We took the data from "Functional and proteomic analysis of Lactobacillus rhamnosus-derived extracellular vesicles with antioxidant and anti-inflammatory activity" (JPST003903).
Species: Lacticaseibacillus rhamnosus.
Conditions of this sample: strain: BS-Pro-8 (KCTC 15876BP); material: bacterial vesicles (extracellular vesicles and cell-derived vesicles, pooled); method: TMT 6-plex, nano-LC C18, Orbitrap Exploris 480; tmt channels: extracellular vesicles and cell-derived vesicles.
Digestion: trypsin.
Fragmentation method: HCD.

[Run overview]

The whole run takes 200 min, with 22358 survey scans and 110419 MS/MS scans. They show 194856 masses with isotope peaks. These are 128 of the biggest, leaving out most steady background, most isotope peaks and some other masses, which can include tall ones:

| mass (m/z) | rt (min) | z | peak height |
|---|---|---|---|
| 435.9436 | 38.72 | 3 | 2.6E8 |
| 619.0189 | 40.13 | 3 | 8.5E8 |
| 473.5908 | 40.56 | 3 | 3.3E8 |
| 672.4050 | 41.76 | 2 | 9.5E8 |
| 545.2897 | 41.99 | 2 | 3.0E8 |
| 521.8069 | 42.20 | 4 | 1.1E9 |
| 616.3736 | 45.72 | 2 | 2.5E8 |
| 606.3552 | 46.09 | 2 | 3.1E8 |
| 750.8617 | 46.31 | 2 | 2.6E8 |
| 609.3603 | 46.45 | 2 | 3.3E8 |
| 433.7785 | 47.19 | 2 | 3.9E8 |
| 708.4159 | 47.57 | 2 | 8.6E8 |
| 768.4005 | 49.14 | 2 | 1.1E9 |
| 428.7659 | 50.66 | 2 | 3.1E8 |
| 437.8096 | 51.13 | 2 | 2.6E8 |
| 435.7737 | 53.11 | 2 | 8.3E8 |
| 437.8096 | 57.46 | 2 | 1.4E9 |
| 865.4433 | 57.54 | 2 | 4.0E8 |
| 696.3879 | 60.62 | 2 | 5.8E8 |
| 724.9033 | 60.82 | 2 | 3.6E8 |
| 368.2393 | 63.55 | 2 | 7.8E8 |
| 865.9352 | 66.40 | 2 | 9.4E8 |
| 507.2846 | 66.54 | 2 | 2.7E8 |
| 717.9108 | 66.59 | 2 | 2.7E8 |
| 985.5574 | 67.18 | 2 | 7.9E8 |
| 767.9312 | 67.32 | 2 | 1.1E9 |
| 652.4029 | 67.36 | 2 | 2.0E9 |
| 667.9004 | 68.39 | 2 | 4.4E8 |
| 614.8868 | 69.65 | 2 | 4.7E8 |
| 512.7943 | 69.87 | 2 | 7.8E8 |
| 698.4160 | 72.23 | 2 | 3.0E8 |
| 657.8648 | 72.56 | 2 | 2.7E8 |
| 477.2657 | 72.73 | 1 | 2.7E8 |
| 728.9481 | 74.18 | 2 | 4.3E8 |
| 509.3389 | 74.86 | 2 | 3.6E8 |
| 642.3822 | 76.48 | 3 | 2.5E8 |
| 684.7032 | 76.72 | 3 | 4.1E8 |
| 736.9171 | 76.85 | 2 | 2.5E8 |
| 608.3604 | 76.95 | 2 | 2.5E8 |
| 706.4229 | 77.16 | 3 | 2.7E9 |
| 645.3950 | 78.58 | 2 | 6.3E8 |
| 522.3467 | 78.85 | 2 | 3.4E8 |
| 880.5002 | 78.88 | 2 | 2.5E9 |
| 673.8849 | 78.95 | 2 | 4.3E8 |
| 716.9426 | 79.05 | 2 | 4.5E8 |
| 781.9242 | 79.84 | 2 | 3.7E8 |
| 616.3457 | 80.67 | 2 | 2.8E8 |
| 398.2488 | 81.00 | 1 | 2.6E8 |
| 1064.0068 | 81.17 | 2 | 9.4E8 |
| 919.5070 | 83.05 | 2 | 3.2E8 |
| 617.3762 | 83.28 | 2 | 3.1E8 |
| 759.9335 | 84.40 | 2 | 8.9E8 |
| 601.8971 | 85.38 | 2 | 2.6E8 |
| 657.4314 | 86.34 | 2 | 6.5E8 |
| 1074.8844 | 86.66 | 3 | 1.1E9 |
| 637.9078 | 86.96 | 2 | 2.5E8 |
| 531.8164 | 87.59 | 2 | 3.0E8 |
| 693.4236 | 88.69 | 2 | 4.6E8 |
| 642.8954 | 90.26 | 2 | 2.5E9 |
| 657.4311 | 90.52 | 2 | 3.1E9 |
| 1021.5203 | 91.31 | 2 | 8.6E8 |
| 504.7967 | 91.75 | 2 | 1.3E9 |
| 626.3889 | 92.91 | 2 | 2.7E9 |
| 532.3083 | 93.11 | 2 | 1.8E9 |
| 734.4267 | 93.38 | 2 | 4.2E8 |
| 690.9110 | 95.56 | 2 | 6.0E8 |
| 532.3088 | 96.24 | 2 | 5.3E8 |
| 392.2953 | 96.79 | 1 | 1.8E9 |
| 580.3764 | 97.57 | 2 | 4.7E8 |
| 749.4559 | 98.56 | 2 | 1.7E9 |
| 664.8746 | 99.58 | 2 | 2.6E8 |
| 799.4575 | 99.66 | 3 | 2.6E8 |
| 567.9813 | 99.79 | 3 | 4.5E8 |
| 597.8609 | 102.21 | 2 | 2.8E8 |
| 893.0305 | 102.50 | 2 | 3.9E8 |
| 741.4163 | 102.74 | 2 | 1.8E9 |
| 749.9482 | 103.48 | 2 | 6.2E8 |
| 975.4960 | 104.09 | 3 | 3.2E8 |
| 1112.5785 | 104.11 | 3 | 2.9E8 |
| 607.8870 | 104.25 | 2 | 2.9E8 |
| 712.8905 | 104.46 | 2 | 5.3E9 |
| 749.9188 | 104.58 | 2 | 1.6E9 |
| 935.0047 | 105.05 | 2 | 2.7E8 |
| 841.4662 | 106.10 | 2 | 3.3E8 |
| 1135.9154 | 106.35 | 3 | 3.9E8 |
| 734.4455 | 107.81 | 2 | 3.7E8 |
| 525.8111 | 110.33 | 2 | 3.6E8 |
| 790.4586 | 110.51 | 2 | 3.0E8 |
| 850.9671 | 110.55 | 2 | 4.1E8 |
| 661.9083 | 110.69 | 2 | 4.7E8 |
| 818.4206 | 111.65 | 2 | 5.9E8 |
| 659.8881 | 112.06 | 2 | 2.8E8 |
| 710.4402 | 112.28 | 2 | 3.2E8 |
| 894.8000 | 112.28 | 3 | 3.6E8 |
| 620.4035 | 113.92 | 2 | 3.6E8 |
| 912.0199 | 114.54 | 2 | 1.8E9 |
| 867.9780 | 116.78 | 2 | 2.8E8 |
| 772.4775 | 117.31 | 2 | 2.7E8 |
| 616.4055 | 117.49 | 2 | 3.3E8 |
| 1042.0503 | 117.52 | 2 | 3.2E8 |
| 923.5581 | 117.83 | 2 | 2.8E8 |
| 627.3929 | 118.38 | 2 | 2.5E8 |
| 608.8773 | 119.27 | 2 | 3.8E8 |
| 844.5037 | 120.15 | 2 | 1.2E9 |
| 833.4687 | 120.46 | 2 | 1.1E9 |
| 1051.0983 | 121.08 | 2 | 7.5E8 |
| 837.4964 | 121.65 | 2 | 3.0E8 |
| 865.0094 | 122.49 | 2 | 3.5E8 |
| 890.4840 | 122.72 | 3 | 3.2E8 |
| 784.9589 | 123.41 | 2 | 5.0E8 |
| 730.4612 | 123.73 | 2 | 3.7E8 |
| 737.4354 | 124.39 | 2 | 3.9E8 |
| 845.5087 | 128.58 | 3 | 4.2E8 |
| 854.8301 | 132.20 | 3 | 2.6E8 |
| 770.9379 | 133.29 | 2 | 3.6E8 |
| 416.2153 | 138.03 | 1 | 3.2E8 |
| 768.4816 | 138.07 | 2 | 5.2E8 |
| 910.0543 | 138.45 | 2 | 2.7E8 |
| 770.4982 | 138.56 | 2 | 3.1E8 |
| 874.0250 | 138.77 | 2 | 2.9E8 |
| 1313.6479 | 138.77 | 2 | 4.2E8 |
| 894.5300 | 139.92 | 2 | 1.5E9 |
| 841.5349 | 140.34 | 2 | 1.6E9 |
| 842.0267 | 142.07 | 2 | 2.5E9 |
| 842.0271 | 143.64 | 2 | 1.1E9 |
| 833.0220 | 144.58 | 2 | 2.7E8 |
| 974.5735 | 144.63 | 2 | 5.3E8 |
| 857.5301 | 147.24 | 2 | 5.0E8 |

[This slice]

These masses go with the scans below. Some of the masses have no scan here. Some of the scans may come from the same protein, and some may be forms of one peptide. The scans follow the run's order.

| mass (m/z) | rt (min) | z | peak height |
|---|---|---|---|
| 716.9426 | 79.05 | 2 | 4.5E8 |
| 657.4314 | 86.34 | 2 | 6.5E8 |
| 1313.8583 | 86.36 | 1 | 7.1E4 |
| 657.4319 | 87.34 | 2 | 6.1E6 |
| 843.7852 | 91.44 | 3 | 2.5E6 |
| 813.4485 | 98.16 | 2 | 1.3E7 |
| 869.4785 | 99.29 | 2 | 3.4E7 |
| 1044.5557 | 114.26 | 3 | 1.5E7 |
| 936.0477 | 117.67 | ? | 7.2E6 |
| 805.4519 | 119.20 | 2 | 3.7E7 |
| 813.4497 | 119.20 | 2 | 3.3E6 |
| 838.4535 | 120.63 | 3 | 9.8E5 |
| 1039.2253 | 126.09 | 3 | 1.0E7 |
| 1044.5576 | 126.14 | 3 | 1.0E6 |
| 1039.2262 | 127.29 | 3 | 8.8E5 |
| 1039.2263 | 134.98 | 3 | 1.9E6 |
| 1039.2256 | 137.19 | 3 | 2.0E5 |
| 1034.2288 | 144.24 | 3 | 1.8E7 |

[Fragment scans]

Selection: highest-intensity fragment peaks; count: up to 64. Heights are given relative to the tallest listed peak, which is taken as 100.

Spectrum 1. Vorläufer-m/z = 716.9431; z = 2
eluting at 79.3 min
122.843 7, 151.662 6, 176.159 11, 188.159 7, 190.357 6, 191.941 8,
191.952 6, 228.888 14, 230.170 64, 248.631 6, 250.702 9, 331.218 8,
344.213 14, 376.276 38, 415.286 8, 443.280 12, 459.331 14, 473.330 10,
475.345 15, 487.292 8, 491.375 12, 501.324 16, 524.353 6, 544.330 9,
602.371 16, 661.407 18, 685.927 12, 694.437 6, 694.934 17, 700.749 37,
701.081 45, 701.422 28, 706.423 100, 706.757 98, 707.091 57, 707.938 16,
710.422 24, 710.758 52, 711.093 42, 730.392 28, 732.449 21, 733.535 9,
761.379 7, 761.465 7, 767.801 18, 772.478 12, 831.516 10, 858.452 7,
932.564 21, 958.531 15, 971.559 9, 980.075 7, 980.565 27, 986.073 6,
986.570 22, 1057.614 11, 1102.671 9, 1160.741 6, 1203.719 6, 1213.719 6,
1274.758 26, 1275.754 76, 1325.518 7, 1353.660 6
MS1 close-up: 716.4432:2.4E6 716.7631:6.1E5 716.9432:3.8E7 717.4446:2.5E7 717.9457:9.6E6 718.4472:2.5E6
Interpretation: [TMT6plex]-TGITVAGEVK[TMT6plex], probability 99%
From: 3-oxoacyl-[acyl-carrier-protein] synthase 2 (fabF, A0AB74IBG8)
Peak identities: y1 +K[TMT6plex] (376.276) | y2 +V (475.345) | y4 +GE (661.407) | y5 +A (732.449) | y6 +V (831.516) | y7 +T (932.564) | y9 +GI (1102.671) | b1 +[TMT6plex]-T (331.218) | b3 +GI (501.324) | b4 +T (602.371) | b6 +VA (772.478) | b8 +GE (958.531) | b9 +V (1057.614) | a3 (473.330) | prec-H2O++ (707.938) | cleaved tag (230.170)

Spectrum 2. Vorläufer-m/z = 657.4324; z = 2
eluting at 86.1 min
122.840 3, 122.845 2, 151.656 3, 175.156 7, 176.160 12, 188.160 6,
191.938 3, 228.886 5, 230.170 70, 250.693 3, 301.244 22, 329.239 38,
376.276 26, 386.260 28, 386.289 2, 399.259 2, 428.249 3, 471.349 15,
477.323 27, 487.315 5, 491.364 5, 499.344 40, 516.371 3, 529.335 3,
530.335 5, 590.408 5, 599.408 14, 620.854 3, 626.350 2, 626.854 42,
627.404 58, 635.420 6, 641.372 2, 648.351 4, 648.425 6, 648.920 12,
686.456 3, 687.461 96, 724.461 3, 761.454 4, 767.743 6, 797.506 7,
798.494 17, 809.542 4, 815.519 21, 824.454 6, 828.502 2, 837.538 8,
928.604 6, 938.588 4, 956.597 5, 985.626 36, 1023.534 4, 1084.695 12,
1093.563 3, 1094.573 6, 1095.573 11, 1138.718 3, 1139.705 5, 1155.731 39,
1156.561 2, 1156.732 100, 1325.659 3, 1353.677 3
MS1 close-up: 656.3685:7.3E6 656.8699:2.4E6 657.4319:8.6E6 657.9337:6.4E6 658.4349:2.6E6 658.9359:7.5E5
Interpretation: [TMT6plex]-VGIQPITK[TMT6plex], probability 99%
From: 3-oxoacyl-[acyl-carrier-protein] synthase 2 (fabF, A0AB74IBG8)
Peak identities: y1 +K[TMT6plex] (376.276) | y2 +T (477.323) | y3 +I (590.408) | y4 +P (687.461) | y5 +Q (815.519) | y6 +I (928.604) | y7 +G (985.626) | b1 +[TMT6plex]-V (329.239) | b2 +G (386.260) | b3 +I (499.344) | b4 +Q (627.404) | b5 +P (724.461) | b6 +I (837.538) | b7 +T (938.588) | y5-H2O (797.506) | y5-NH3 (798.494) | y5-H2O++ (399.259) | a1 (301.244) | a3 (471.349) | a4 (599.408) | a6 (809.542) | prec-H2O++ (648.425) | prec-NH3++ (648.920) | cleaved tag (230.170)

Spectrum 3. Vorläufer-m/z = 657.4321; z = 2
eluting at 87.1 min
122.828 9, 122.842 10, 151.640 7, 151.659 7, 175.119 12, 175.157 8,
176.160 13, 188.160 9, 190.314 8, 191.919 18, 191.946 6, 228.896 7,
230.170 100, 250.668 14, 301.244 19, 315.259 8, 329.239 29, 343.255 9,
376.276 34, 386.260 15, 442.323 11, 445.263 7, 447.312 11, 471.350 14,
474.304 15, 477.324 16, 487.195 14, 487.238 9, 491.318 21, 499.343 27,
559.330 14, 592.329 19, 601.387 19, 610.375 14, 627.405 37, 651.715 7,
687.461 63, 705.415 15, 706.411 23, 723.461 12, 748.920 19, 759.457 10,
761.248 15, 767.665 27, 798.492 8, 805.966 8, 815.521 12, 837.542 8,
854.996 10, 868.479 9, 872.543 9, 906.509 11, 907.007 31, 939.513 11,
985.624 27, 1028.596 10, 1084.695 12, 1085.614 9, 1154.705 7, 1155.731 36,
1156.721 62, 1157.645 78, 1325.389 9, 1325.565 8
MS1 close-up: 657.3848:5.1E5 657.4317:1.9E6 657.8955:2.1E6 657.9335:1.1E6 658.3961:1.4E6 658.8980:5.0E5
The same precursor as scan 2. Recurring here: that scan's b3, b4, b6, y1, y2, y4, y5 and y7.
Interpretation: [TMT6plex]-VGIQPITK[TMT6plex], probability 99%
From: 3-oxoacyl-[acyl-carrier-protein] synthase 2 (fabF, A0AB74IBG8)
Peak identities: y1 +K[TMT6plex] (376.276) | y2 +T (477.324) | y4 +PI (687.461) | y5 +Q (815.521) | y7 +GI (985.624) | b1 +[TMT6plex]-V (329.239) | b2 +G (386.260) | b3 +I (499.343) | b4 +Q (627.405) | b6 +PI (837.542) | y5-NH3 (798.492) | b4-NH3 (610.375) | a1 (301.244) | a3 (471.350) | cleaved tag (230.170)
Further peaks fit a co-eluting peptide: [TMT6plex]-GTGFIYAK[TMT6plex], 2+, precursor 657.89. Ions: b3 (445.263) | y2 (447.312) | b4 (592.329) | b5 (705.415) | y4 (723.461) | b6 (868.479) | b7 (939.513) | y7 (1028.596)

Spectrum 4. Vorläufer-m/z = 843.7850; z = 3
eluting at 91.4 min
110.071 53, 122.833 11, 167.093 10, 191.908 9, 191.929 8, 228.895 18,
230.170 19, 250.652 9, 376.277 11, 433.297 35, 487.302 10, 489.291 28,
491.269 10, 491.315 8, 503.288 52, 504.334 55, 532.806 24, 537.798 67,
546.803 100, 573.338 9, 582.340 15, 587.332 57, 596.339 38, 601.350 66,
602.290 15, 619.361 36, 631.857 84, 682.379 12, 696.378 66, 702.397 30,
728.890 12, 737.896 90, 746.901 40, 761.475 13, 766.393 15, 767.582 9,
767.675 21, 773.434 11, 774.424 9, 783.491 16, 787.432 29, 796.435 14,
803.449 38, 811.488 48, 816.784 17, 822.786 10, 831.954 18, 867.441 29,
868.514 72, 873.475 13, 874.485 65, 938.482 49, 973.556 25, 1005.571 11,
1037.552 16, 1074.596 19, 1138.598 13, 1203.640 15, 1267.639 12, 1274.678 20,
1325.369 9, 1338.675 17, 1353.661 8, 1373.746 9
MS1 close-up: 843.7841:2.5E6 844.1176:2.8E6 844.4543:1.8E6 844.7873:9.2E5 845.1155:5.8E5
Interpretation: [TMT6plex]-GTVNPLGHSVAETVATM[Oxidation]DAGK[TMT6plex], probability 99%
From: 3-oxoacyl-[acyl-carrier-protein] synthase 2 (fabF, A0AB74IBG8)
Peak identities: y1 +K[TMT6plex] (376.277) | y2 +G (433.297) | y3 +A (504.334) | y4 +D (619.361) | y5 +M[Oxidation] (766.393) | y6 +T (867.441) | y7 +A (938.482) | y8 +V (1037.552) | y9 +T (1138.598) | y10 +E (1267.639) | y11 +A (1338.675) | b3 +[TMT6plex]-GTV (487.302) | b4 +N (601.350) | b6 +PL (811.488) | b7 +G (868.514) | b8 +H (1005.571) | b8++ (503.288) | b9++ +S (546.803) | b10++ +V (596.339) | b11++ +A (631.857) | b12++ +E (696.378) | b13++ +T (746.901) | b14++ +V (796.435) | b15++ +A (831.954) | y5-CH4SO (702.397) | y6-CH4SO (803.449) | y7-CH4SO (874.485) | y8-CH4SO (973.556) | y10-CH4SO (1203.640) | y11-CH4SO (1274.678) | b9-H2O (1074.596) | b9-H2O++ (537.798) | b10-H2O++ (587.332) | b12-H2O (1373.746) | b13-H2O++ (737.896) | b14-H2O++ (787.432) | b16-H2O++ (873.475) | a6 (783.491) | Imm-H (110.071) | cleaved tag (230.170)

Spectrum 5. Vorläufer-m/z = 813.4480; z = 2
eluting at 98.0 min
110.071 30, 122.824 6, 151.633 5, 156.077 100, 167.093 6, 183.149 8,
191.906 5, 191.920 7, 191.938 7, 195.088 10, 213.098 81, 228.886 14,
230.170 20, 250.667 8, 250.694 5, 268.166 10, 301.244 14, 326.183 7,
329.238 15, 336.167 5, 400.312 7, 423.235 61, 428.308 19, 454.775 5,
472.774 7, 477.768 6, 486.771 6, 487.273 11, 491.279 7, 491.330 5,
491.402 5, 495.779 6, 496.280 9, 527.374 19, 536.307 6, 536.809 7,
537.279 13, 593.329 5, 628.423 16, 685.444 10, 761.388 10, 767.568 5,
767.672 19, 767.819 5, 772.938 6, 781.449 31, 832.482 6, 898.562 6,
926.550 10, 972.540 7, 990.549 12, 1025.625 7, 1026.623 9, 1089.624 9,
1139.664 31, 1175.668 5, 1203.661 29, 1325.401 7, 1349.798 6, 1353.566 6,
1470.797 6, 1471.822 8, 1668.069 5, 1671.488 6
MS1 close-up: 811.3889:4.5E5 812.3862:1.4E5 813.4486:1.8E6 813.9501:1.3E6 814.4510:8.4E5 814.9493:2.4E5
Interpretation: [TMT6plex]-VVVTGM[Oxidation]GTVNPLGH, probability 99%
From: 3-oxoacyl-[acyl-carrier-protein] synthase 2 (fabF, A0AB74IBG8)
Peak identities: y1 +H (156.077) | y2 +G (213.098) | y3 +L (326.183) | y4 +P (423.235) | y5 +N (537.279) | b1 +[TMT6plex]-V (329.238) | b2 +V (428.308) | b3 +V (527.374) | b4 +T (628.423) | b5 +G (685.444) | b6 +M[Oxidation] (832.482) | b8 +GT (990.549) | b9 +V (1089.624) | b10 +N (1203.661) | y2-H2O (195.088) | b8-CH4SO (926.550) | b8-H2O (972.540) | b9-CH4SO (1025.625) | b10-CH4SO (1139.664) | b12-CH4SO (1349.798) | a1 (301.244) | a2 (400.312) | a10 (1175.668) | prec-CH4SO++ (781.449) | internal-PLG (268.166) | Imm-H (110.071) | cleaved tag (230.170) | b9-CH4SO isotope (1026.623)

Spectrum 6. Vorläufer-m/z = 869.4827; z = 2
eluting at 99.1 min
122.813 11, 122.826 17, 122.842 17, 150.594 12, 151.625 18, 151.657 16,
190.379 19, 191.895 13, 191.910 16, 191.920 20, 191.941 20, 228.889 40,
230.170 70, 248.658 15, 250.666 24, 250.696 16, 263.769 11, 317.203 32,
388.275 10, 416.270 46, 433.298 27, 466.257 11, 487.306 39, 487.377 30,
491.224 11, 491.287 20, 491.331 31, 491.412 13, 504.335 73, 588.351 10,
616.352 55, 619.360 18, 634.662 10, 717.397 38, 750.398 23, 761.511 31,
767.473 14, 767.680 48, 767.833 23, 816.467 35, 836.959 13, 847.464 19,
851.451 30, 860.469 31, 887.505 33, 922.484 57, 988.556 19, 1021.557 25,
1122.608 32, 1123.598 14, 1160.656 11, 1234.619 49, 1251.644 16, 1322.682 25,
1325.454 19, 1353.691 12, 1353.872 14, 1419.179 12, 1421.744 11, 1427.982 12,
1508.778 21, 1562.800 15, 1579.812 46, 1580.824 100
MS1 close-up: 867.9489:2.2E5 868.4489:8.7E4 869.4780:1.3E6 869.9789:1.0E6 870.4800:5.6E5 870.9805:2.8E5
Against scan 4, this peptide measures about 791.38 Da lighter. The peaks in common include scan 4's y2, y3 and y4.
Interpretation: [TMT6plex]-SVAETVATMDAGK[TMT6plex], probability 99%
From: 3-oxoacyl-[acyl-carrier-protein] synthase 2 (fabF, A0AB74IBG8)
Peak identities: y2 +GK[TMT6plex] (433.298) | y3 +A (504.335) | y4 +D (619.360) | y5 +M (750.398) | y6 +T (851.451) | y7 +A (922.484) | y8 +V (1021.557) | y9 +T (1122.608) | y10 +E (1251.644) | y11 +A (1322.682) | y12 +V (1421.744) | b1 +[TMT6plex]-S (317.203) | b2 +V (416.270) | b3 +A (487.306) | b4 +E (616.352) | b5 +T (717.397) | b6 +V (816.467) | b7 +A (887.505) | b8 +T (988.556) | b10 +MD (1234.619) | a2 (388.275) | a4 (588.351) | prec-H2O++ (860.469) | cleaved tag (230.170)

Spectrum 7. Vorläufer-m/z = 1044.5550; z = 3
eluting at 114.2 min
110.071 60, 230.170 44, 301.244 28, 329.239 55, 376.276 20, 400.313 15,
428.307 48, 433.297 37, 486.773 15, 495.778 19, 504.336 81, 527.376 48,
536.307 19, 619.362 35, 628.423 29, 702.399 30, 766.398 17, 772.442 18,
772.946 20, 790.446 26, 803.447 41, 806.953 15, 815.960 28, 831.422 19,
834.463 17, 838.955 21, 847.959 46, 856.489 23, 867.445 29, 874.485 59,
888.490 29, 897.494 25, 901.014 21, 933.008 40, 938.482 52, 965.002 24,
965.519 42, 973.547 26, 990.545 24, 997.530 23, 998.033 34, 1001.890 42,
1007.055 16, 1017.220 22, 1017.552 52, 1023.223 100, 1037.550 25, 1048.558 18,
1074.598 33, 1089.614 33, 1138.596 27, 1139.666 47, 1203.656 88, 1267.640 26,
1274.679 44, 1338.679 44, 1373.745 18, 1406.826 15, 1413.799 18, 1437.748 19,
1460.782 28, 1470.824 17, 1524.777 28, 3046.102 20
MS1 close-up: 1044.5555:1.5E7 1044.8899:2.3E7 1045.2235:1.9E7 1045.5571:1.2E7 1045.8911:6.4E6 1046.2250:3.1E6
Against scan 4, the neutral mass is about 602.31 Da heavier. Recurring here: scan 4's y4, y5, y6, y7, y8, y9, y10 and y11. Shifted by that mass, divided by the ion's charge: that scan's b3 to 1089.614 (b9 here), b4 to 1203.656 (b10 here), b6 to 1413.799 (b12 here), b7 to 1470.824 (b13 here), b9++ to 847.959 (b15++ here).
Interpretation: [TMT6plex]-VVVTGM[Oxidation]GTVNPLGHSVAETVATM[Oxidation]DAGK[TMT6plex], probability 99%
From: 3-oxoacyl-[acyl-carrier-protein] synthase 2 (fabF, A0AB74IBG8)
Peak identities: y1 +K[TMT6plex] (376.276) | y2 +G (433.297) | y3 +A (504.336) | y4 +D (619.362) | y5 +M[Oxidation] (766.398) | y6 +T (867.445) | y7 +A (938.482) | y8 +V (1037.550) | y9 +T (1138.596) | y10 +E (1267.640) | y11 +A (1338.679) | y12 +V (1437.748) | y13 +S (1524.777) | y14++ +H (831.422) | y17++ +PLG (965.002) | b1 +[TMT6plex]-V (329.239) | b2 +V (428.307) | b3 +V (527.376) | b4 +T (628.423) | b8 (990.545) | b9 +V (1089.614) | b10 +N (1203.656) | b12 +PL (1413.799) | b13 +G (1470.824) | b15++ +HS (847.959) | b16++ +V (897.494) | b17++ +A (933.008) | b18++ +E (997.530) | y5-CH4SO (702.399) | y6-CH4SO (803.447) | y7-CH4SO (874.485) | y8-CH4SO (973.547) | y9-CH4SO (1074.598) | y11-CH4SO (1274.679) | y12-CH4SO (1373.745) | y13-CH4SO (1460.782) | b10-CH4SO (1139.666) | b13-CH4SO (1406.826) | b15-H2O++ (838.955) | b16-H2O++ (888.490) | a1 (301.244) | a2 (400.313) | prec-CH4SO+++ (1023.223) | Imm-H (110.071) | cleaved tag (230.170) | b18++ isotope (998.033)

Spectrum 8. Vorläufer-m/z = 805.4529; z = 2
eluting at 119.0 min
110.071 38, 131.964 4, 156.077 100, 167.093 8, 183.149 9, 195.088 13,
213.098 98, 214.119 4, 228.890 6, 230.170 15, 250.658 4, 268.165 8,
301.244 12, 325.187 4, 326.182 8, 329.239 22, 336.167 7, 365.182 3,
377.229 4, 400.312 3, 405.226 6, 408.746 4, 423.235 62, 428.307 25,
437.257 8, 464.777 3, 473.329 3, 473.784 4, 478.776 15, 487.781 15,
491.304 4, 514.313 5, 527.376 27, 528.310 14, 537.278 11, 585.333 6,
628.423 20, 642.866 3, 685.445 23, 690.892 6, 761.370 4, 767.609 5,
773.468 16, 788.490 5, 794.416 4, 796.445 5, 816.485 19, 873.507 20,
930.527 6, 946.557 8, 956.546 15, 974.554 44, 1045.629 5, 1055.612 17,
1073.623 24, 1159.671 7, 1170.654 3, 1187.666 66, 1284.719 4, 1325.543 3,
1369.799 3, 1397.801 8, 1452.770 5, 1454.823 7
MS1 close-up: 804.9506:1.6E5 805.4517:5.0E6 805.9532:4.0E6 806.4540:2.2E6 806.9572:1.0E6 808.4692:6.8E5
Compared with scan 5, the neutral mass is about 15.99 Da lighter. Shared peaks include that scan's b3, b4, b5, y1, y2, y3, y4 and y5. Shifted by that mass: scan 5's b6 to 816.485, b8 to 974.554, b9 to 1073.623, b10 to 1187.666.
Interpretation: [TMT6plex]-VVVTGMGTVNPLGH, probability 99%
From: 3-oxoacyl-[acyl-carrier-protein] synthase 2 (fabF, A0AB74IBG8)
Peak identities: y1 +H (156.077) | y2 +G (213.098) | y3 +L (326.182) | y4 +P (423.235) | y5 +N (537.278) | y8 +GTV (794.416) | b1 +[TMT6plex]-V (329.239) | b2 +V (428.307) | b3 +V (527.376) | b4 +T (628.423) | b5 +G (685.445) | b6 +M (816.485) | b7 +G (873.507) | b8 +T (974.554) | b9 +V (1073.623) | b10 +N (1187.666) | b11 +P (1284.719) | b12 +L (1397.801) | b13 +G (1454.823) | y2-H2O (195.088) | y4-H2O (405.226) | b8-H2O (956.546) | b9-H2O (1055.612) | a1 (301.244) | a2 (400.312) | a6 (788.490) | a8 (946.557) | a9 (1045.629) | a10 (1159.671) | a12 (1369.799) | prec-H2O++ (796.445) | internal-VN (214.119) | internal-PLG (268.165) | internal-NPL (325.187) | Imm-H (110.071) | cleaved tag (230.170)

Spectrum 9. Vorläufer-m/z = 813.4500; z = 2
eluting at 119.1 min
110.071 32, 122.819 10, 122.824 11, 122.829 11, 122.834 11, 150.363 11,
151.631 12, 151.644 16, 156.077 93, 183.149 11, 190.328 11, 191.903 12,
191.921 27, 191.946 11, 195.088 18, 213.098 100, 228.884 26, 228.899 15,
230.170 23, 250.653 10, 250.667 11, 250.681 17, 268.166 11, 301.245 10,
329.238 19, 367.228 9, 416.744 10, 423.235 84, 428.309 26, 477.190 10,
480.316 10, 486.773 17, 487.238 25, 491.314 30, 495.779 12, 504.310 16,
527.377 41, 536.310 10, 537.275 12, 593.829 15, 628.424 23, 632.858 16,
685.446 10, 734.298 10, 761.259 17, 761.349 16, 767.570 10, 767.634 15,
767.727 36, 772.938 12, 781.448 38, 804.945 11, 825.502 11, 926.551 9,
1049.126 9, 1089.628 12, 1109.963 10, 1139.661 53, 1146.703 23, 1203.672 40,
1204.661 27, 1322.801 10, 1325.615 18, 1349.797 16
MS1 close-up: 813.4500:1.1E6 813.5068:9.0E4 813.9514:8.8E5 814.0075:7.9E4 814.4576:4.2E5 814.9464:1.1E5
The same precursor as scan 5, but 21 min later. The peaks in common include that scan's b4, b5, b9, b10, y1, y2, y4 and y5.
Interpretation: [TMT6plex]-VVVTGM[Oxidation]GTVNPLGH, probability 99%
From: 3-oxoacyl-[acyl-carrier-protein] synthase 2 (fabF, A0AB74IBG8)
Peak identities: y1 +H (156.077) | y2 +G (213.098) | y4 +PL (423.235) | y5 +N (537.275) | b1 +[TMT6plex]-V (329.238) | b2 +V (428.309) | b3 +V (527.377) | b4 +T (628.424) | b5 +G (685.446) | b9 (1089.628) | b10 +N (1203.672) | y2-H2O (195.088) | b7-CH4SO (825.502) | b8-CH4SO (926.551) | b10-CH4SO (1139.661) | b12-CH4SO (1349.797) | a1 (301.245) | prec-CH4SO++ (781.448) | internal-PLG (268.166) | Imm-H (110.071) | cleaved tag (230.170)

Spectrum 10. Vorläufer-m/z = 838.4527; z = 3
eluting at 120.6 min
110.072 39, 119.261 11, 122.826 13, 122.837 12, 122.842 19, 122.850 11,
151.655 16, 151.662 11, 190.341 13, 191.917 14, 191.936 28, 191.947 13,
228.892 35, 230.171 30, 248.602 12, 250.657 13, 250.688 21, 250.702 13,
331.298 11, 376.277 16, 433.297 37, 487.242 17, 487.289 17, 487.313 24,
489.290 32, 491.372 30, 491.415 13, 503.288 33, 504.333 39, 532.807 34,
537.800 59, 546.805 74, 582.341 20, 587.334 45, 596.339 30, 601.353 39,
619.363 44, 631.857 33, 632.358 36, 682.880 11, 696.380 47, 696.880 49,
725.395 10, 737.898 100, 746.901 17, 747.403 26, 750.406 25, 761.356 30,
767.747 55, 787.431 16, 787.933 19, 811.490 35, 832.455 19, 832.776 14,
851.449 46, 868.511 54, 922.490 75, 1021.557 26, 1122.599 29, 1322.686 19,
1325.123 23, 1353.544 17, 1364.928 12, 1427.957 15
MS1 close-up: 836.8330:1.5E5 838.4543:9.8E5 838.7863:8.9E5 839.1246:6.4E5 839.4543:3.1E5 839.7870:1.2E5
Against scan 4, this peptide measures about 16.00 Da lighter. Recurring here: scan 4's b10++, b11++, b12++, b13++, y1, y2, y3 and y4. Shifted by that mass: scan 4's y5 to 750.406, y6 to 851.449, y7 to 922.490, y8 to 1021.557, y9 to 1122.599.
Interpretation: [TMT6plex]-GTVNPLGHSVAETVATMDAGK[TMT6plex], probability 99%
From: 3-oxoacyl-[acyl-carrier-protein] synthase 2 (fabF, A0AB74IBG8)
Peak identities: y1 +K[TMT6plex] (376.277) | y2 +G (433.297) | y3 +A (504.333) | y4 +D (619.363) | y5 +M (750.406) | y6 +T (851.449) | y7 +A (922.490) | y8 +V (1021.557) | y9 +T (1122.599) | y11 +AE (1322.686) | b3 +[TMT6plex]-GTV (487.313) | b4 +N (601.353) | b6 +PL (811.490) | b7 +G (868.511) | b8++ +H (503.288) | b9++ +S (546.805) | b10++ +V (596.339) | b11++ +A (631.857) | b12++ +E (696.380) | b13++ +T (746.901) | b9-H2O++ (537.800) | b10-H2O++ (587.334) | b13-H2O++ (737.898) | b14-H2O++ (787.431) | prec-H2O+++ (832.455) | prec-NH3+++ (832.776) | Imm-H (110.072) | cleaved tag (230.171) | b11++ isotope (632.358) | b12++ isotope (696.880) | b13++ isotope (747.403) | b14-H2O++ isotope (787.933)

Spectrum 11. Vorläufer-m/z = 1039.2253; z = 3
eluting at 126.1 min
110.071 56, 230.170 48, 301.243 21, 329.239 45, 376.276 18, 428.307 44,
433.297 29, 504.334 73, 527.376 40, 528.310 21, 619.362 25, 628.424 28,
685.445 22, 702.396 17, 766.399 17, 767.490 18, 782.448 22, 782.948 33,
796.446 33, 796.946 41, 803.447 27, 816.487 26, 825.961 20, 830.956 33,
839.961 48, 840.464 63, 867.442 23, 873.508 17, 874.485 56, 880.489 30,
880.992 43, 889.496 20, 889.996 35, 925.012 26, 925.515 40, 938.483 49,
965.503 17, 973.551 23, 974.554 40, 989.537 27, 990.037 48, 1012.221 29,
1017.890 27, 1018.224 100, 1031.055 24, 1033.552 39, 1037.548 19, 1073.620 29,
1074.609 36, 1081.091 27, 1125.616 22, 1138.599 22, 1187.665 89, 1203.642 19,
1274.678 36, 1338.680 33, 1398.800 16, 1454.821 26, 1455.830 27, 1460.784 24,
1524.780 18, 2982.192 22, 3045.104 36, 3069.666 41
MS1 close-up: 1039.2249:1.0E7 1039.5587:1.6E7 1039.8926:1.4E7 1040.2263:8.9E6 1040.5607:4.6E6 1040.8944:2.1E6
Compared with scan 7, this peptide measures about 15.99 Da lighter. Shared peaks include scan 7's y4, y5, y6, y7, y8, y9, y11 and y13. Shifted by that mass, divided by the ion's charge: that scan's b8 to 974.554, b9 to 1073.620, b10 to 1187.665, b13 to 1454.821, b15++ to 839.961.
Interpretation: [TMT6plex]-VVVTGMGTVNPLGHSVAETVATM[Oxidation]DAGK[TMT6plex], probability 99%
From: 3-oxoacyl-[acyl-carrier-protein] synthase 2 (fabF, A0AB74IBG8)
Peak identities: y1 +K[TMT6plex] (376.276) | y2 +G (433.297) | y3 +A (504.334) | y4 +D (619.362) | y5 +M[Oxidation] (766.399) | y6 +T (867.442) | y7 +A (938.483) | y8 +V (1037.548) | y9 +T (1138.599) | y11 +AE (1338.680) | y13 +SV (1524.780) | b1 +[TMT6plex]-V (329.239) | b2 +V (428.307) | b3 +V (527.376) | b4 +T (628.424) | b5 +G (685.445) | b6 +M (816.487) | b7 +G (873.508) | b8 +T (974.554) | b9 +V (1073.620) | b10 +N (1187.665) | b13 +PLG (1454.821) | b14++ +H (796.446) | b15++ +S (839.961) | b16++ +V (889.496) | b17++ +A (925.012) | b18++ +E (989.537) | y5-CH4SO (702.396) | y6-CH4SO (803.447) | y7-CH4SO (874.485) | y8-CH4SO (973.551) | y10-CH4SO (1203.642) | y11-CH4SO (1274.678) | y13-CH4SO (1460.784) | b15-H2O++ (830.956) | b16-H2O++ (880.489) | b19-H2O++ (1031.055) | a1 (301.243) | prec-CH4SO+++ (1017.890) | prec-NH3+++ (1033.552) | Imm-H (110.071) | cleaved tag (230.170) | b14++ isotope (796.946) | b15++ isotope (840.464) | b16-H2O++ isotope (880.992) | b16++ isotope (889.996) | b17++ isotope (925.515) | b18++ isotope (990.037) | b13 isotope (1455.830)

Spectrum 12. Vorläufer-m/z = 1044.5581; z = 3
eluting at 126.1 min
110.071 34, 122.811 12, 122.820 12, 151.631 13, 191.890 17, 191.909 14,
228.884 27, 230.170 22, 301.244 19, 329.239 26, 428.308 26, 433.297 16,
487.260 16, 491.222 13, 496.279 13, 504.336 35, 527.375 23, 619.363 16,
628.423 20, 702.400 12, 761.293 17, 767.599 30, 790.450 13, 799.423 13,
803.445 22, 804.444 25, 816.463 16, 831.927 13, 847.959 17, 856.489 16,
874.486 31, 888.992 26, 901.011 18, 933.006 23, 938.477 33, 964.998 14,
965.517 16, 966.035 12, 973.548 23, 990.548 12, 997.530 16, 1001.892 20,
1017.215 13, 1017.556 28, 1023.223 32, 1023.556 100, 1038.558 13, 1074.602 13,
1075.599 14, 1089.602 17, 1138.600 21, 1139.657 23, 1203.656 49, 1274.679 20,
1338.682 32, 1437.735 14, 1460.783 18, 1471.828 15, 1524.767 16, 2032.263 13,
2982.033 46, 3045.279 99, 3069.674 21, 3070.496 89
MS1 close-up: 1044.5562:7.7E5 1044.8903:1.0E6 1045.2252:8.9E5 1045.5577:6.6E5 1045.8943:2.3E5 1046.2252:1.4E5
Same precursor as scan 7, but 12 min later. Shared peaks include that scan's y3, y4, y7, y9, y11, y12, y13 and y17++.
Interpretation: [TMT6plex]-VVVTGM[Oxidation]GTVNPLGHSVAETVATM[Oxidation]DAGK[TMT6plex], probability 99%
From: 3-oxoacyl-[acyl-carrier-protein] synthase 2 (fabF, A0AB74IBG8)
Peak identities: y2 +GK[TMT6plex] (433.297) | y3 +A (504.336) | y4 +D (619.363) | y7 +ATM[Oxidation] (938.477) | y9 +TV (1138.600) | y11 +AE (1338.682) | y12 +V (1437.735) | y13 +S (1524.767) | y17++ (964.998) | b1 +[TMT6plex]-V (329.239) | b2 +V (428.308) | b3 +V (527.375) | b4 +T (628.423) | b8 (990.548) | b9 +V (1089.602) | b10 +N (1203.656) | b14++ (804.444) | b15++ +S (847.959) | b17++ +VA (933.006) | b18++ +E (997.530) | y5-CH4SO (702.400) | y6-CH4SO (803.445) | y7-CH4SO (874.486) | y8-CH4SO (973.548) | y9-CH4SO (1074.602) | y11-CH4SO (1274.679) | y13-CH4SO (1460.783) | b10-CH4SO (1139.657) | b16-NH3++ (888.992) | a1 (301.244) | prec-CH4SO+++ (1023.223) | prec-H2O+++ (1038.558) | Imm-H (110.071) | cleaved tag (230.170) | prec-CH4SO+++ isotope (1023.556) | y9-CH4SO isotope (1075.599)

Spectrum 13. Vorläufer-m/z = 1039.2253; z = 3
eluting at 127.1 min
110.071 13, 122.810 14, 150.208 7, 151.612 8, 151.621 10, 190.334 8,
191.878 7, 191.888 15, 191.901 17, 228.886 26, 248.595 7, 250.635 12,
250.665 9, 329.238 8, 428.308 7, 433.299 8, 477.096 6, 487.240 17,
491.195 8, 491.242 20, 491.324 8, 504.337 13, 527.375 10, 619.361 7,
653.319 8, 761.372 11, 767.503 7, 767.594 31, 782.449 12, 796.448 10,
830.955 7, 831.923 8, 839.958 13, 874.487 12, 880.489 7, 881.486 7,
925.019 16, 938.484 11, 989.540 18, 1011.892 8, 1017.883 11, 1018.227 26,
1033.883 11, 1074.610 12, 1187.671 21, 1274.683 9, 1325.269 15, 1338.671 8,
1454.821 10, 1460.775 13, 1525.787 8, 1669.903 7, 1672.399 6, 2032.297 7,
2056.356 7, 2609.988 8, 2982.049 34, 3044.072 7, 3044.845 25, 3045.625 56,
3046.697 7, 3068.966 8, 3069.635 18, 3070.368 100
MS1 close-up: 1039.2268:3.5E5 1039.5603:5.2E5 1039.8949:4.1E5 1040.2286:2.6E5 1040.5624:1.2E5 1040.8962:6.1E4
The same precursor as scan 11. Shared peaks include that scan's b15++, b17++, b18++, y2, y3, y4, y7 and y11.
Interpretation: [TMT6plex]-VVVTGMGTVNPLGHSVAETVATM[Oxidation]DAGK[TMT6plex], probability 99%
From: 3-oxoacyl-[acyl-carrier-protein] synthase 2 (fabF, A0AB74IBG8)
Peak identities: y2 +GK[TMT6plex] (433.299) | y3 +A (504.337) | y4 +D (619.361) | y7 +ATM[Oxidation] (938.484) | y11 (1338.671) | b1 +[TMT6plex]-V (329.238) | b2 +V (428.308) | b3 +V (527.375) | b10 (1187.671) | b13 +PLG (1454.821) | b14++ +H (796.448) | b15++ +S (839.958) | b17++ +VA (925.019) | b18++ +E (989.540) | y7-CH4SO (874.487) | y11-CH4SO (1274.683) | y13-CH4SO (1460.775) | b15-H2O++ (830.955) | b16-H2O++ (880.489) | Imm-H (110.071)

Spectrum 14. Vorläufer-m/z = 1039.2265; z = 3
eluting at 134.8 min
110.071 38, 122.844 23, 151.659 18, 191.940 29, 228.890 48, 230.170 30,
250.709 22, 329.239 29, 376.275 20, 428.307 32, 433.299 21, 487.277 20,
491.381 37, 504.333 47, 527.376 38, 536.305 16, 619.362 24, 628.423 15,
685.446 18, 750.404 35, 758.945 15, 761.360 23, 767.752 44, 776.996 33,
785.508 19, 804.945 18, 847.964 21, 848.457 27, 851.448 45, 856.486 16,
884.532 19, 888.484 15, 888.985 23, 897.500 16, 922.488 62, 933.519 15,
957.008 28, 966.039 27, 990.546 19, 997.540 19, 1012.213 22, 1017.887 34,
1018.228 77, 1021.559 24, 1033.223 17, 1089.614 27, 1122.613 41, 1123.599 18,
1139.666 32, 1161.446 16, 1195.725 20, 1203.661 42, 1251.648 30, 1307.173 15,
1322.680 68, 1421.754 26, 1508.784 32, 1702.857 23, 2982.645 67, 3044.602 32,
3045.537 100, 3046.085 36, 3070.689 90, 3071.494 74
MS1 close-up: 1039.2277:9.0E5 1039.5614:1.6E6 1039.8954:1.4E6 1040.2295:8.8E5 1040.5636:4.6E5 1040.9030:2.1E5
Same precursor as scan 11, but 9 min later. A modification may sit on another residue here, which would move the fragments between the two sites. Recurring here: that scan's b2, b3, b4, b5, y1, y2, y3 and y4.
Interpretation: [TMT6plex]-VVVTGM[Oxidation]GTVNPLGHSVAETVATMDAGK[TMT6plex], probability 99%
From: 3-oxoacyl-[acyl-carrier-protein] synthase 2 (fabF, A0AB74IBG8)
Peak identities: y1 +K[TMT6plex] (376.275) | y2 +G (433.299) | y3 +A (504.333) | y4 +D (619.362) | y5 +M (750.404) | y6 +T (851.448) | y7 +A (922.488) | y8 +V (1021.559) | y9 +T (1122.613) | y10 +E (1251.648) | y11 +A (1322.680) | y12 +V (1421.754) | y13 +S (1508.784) | y15 +GH (1702.857) | y17++ +PL (957.008) | b1 +[TMT6plex]-V (329.239) | b2 +V (428.307) | b3 +V (527.376) | b4 +T (628.423) | b5 +G (685.446) | b8 +M[Oxidation]GT (990.546) | b9 +V (1089.614) | b10 +N (1203.661) | b15++ (847.964) | b16++ +V (897.500) | b18++ +AE (997.540) | b10-CH4SO (1139.666) | b16-H2O++ (888.484) | b16-NH3++ (888.985) | prec-CH4SO+++ (1017.887) | prec-H2O+++ (1033.223) | Imm-H (110.071) | cleaved tag (230.170) | prec-CH4SO+++ isotope (1018.228)

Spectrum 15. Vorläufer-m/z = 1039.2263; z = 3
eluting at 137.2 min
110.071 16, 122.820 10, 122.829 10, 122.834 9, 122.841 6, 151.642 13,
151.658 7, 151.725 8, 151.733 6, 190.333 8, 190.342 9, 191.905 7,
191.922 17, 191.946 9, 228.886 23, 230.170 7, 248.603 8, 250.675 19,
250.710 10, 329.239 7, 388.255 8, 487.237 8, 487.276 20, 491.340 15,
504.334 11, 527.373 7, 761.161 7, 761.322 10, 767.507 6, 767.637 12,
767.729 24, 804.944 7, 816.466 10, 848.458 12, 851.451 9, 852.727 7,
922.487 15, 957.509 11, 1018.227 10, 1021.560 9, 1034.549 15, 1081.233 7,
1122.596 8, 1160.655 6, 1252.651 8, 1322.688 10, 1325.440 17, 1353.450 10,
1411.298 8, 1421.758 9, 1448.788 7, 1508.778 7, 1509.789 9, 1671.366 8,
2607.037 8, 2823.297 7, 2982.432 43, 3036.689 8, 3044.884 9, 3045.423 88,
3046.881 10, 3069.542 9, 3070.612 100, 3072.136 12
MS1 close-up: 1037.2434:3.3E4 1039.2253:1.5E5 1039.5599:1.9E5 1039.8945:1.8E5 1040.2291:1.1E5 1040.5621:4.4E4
The same precursor as scan 14, but 2 min later. Recurring here: scan 14's y3, y6, y7, y8, y9, y11, y12 and y13.
Interpretation: [TMT6plex]-VVVTGM[Oxidation]GTVNPLGHSVAETVATMDAGK[TMT6plex], probability 90%
From: 3-oxoacyl-[acyl-carrier-protein] synthase 2 (fabF, A0AB74IBG8)
Peak identities: y3 +AGK[TMT6plex] (504.334) | y6 +TMD (851.451) | y7 +A (922.487) | y8 +V (1021.560) | y9 +T (1122.596) | y11 +AE (1322.688) | y12 +V (1421.758) | y13 +S (1508.778) | b1 +[TMT6plex]-V (329.239) | b3 +VV (527.373) | Imm-H (110.071) | cleaved tag (230.170) | y13 isotope (1509.789)

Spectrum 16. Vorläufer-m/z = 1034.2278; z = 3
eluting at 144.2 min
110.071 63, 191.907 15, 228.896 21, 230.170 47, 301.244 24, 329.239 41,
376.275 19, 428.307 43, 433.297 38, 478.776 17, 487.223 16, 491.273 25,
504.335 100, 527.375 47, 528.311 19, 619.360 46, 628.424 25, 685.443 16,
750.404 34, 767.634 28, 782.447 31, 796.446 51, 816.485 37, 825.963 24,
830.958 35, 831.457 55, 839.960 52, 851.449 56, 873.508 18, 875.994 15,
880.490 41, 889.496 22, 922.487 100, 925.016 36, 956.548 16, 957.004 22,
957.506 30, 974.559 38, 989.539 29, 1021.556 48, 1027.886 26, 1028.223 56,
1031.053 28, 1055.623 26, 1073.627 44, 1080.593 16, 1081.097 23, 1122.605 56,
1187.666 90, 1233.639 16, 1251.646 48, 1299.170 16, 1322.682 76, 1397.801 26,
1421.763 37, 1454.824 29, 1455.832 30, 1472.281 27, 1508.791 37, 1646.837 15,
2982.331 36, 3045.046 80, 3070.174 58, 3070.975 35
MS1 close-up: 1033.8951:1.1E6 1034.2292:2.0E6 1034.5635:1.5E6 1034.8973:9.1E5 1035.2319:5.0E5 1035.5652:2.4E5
Interpretation: [TMT6plex]-VVVTGMGTVNPLGHSVAETVATMDAGK[TMT6plex] via the M+1 peak, probability 99%
From: 3-oxoacyl-[acyl-carrier-protein] synthase 2 (fabF, A0AB74IBG8)
Peak identities: y1 +K[TMT6plex] (376.275) | y2 +G (433.297) | y3 +A (504.335) | y4 +D (619.360) | y5 +M (750.404) | y6 +T (851.449) | y7 +A (922.487) | y8 +V (1021.556) | y9 +T (1122.605) | y10 +E (1251.646) | y11 +A (1322.682) | y12 +V (1421.763) | y13 +S (1508.791) | y17++ (957.004) | b1 +[TMT6plex]-V (329.239) | b2 +V (428.307) | b3 +V (527.375) | b4 +T (628.424) | b5 +G (685.443) | b6 +M (816.485) | b7 +G (873.508) | b8 +T (974.559) | b9 +V (1073.627) | b10 +N (1187.666) | b12 +PL (1397.801) | b13 +G (1454.824) | b14++ +H (796.446) | b15++ +S (839.960) | b16++ +V (889.496) | b17++ +A (925.016) | b18++ +E (989.539) | y10-H2O (1233.639) | b8-H2O (956.548) | b15-H2O++ (830.958) | b16-H2O++ (880.490) | b19-H2O++ (1031.053) | b20-H2O++ (1080.593) | a1 (301.244) | prec-H2O+++ (1027.886) | prec-NH3+++ (1028.223) | Imm-H (110.071) | cleaved tag (230.170) | b15-H2O++ isotope (831.457) | y17++ isotope (957.506) | b20-H2O++ isotope (1081.097) | b13 isotope (1455.832)

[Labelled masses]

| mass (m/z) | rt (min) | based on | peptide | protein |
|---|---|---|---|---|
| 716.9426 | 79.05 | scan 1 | [TMT6plex]-TGITVAGEVK[TMT6plex] | fabF |
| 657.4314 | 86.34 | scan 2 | [TMT6plex]-VGIQPITK[TMT6plex] | fabF |
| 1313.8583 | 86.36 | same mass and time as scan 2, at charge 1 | [TMT6plex]-VGIQPITK[TMT6plex] | fabF |
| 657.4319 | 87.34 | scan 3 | [TMT6plex]-VGIQPITK[TMT6plex] | fabF |
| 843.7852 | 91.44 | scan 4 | [TMT6plex]-GTVNPLGHSVAETVATM[Oxidation]DAGK[TMT6plex] | fabF |
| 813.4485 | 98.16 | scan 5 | [TMT6plex]-VVVTGM[Oxidation]GTVNPLGH | fabF |
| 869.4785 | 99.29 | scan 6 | [TMT6plex]-SVAETVATMDAGK[TMT6plex] | fabF |
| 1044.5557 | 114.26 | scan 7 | [TMT6plex]-VVVTGM[Oxidation]GTVNPLGHSVAETVATM[Oxidation]DAGK[TMT6plex] | fabF |
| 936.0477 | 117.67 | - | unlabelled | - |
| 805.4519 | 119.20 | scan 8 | [TMT6plex]-VVVTGMGTVNPLGH | fabF |
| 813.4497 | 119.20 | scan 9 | [TMT6plex]-VVVTGM[Oxidation]GTVNPLGH | fabF |
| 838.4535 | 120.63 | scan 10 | [TMT6plex]-GTVNPLGHSVAETVATMDAGK[TMT6plex] | fabF |
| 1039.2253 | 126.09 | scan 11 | [TMT6plex]-VVVTGMGTVNPLGHSVAETVATM[Oxidation]DAGK[TMT6plex] | fabF |
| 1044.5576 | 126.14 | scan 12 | [TMT6plex]-VVVTGM[Oxidation]GTVNPLGHSVAETVATM[Oxidation]DAGK[TMT6plex] | fabF |
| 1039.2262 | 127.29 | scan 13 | [TMT6plex]-VVVTGMGTVNPLGHSVAETVATM[Oxidation]DAGK[TMT6plex] | fabF |
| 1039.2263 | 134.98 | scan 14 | [TMT6plex]-VVVTGM[Oxidation]GTVNPLGHSVAETVATMDAGK[TMT6plex] | fabF |
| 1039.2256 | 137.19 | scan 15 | [TMT6plex]-VVVTGM[Oxidation]GTVNPLGHSVAETVATMDAGK[TMT6plex] | fabF |
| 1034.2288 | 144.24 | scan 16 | [TMT6plex]-VVVTGMGTVNPLGHSVAETVATMDAGK[TMT6plex] via the M+1 peak | fabF |

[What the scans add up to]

- Scans 1, 2, 3, 4, 5, 6, 7, 8, 9, 10, 11, 12, 13, 14, 15 and 16: 6 peptides of 3-oxoacyl-[acyl-carrier-protein] synthase 2 (fabF, A0AB74IBG8). These scans cover residues 10-44 and 50-59 of its 412 residues.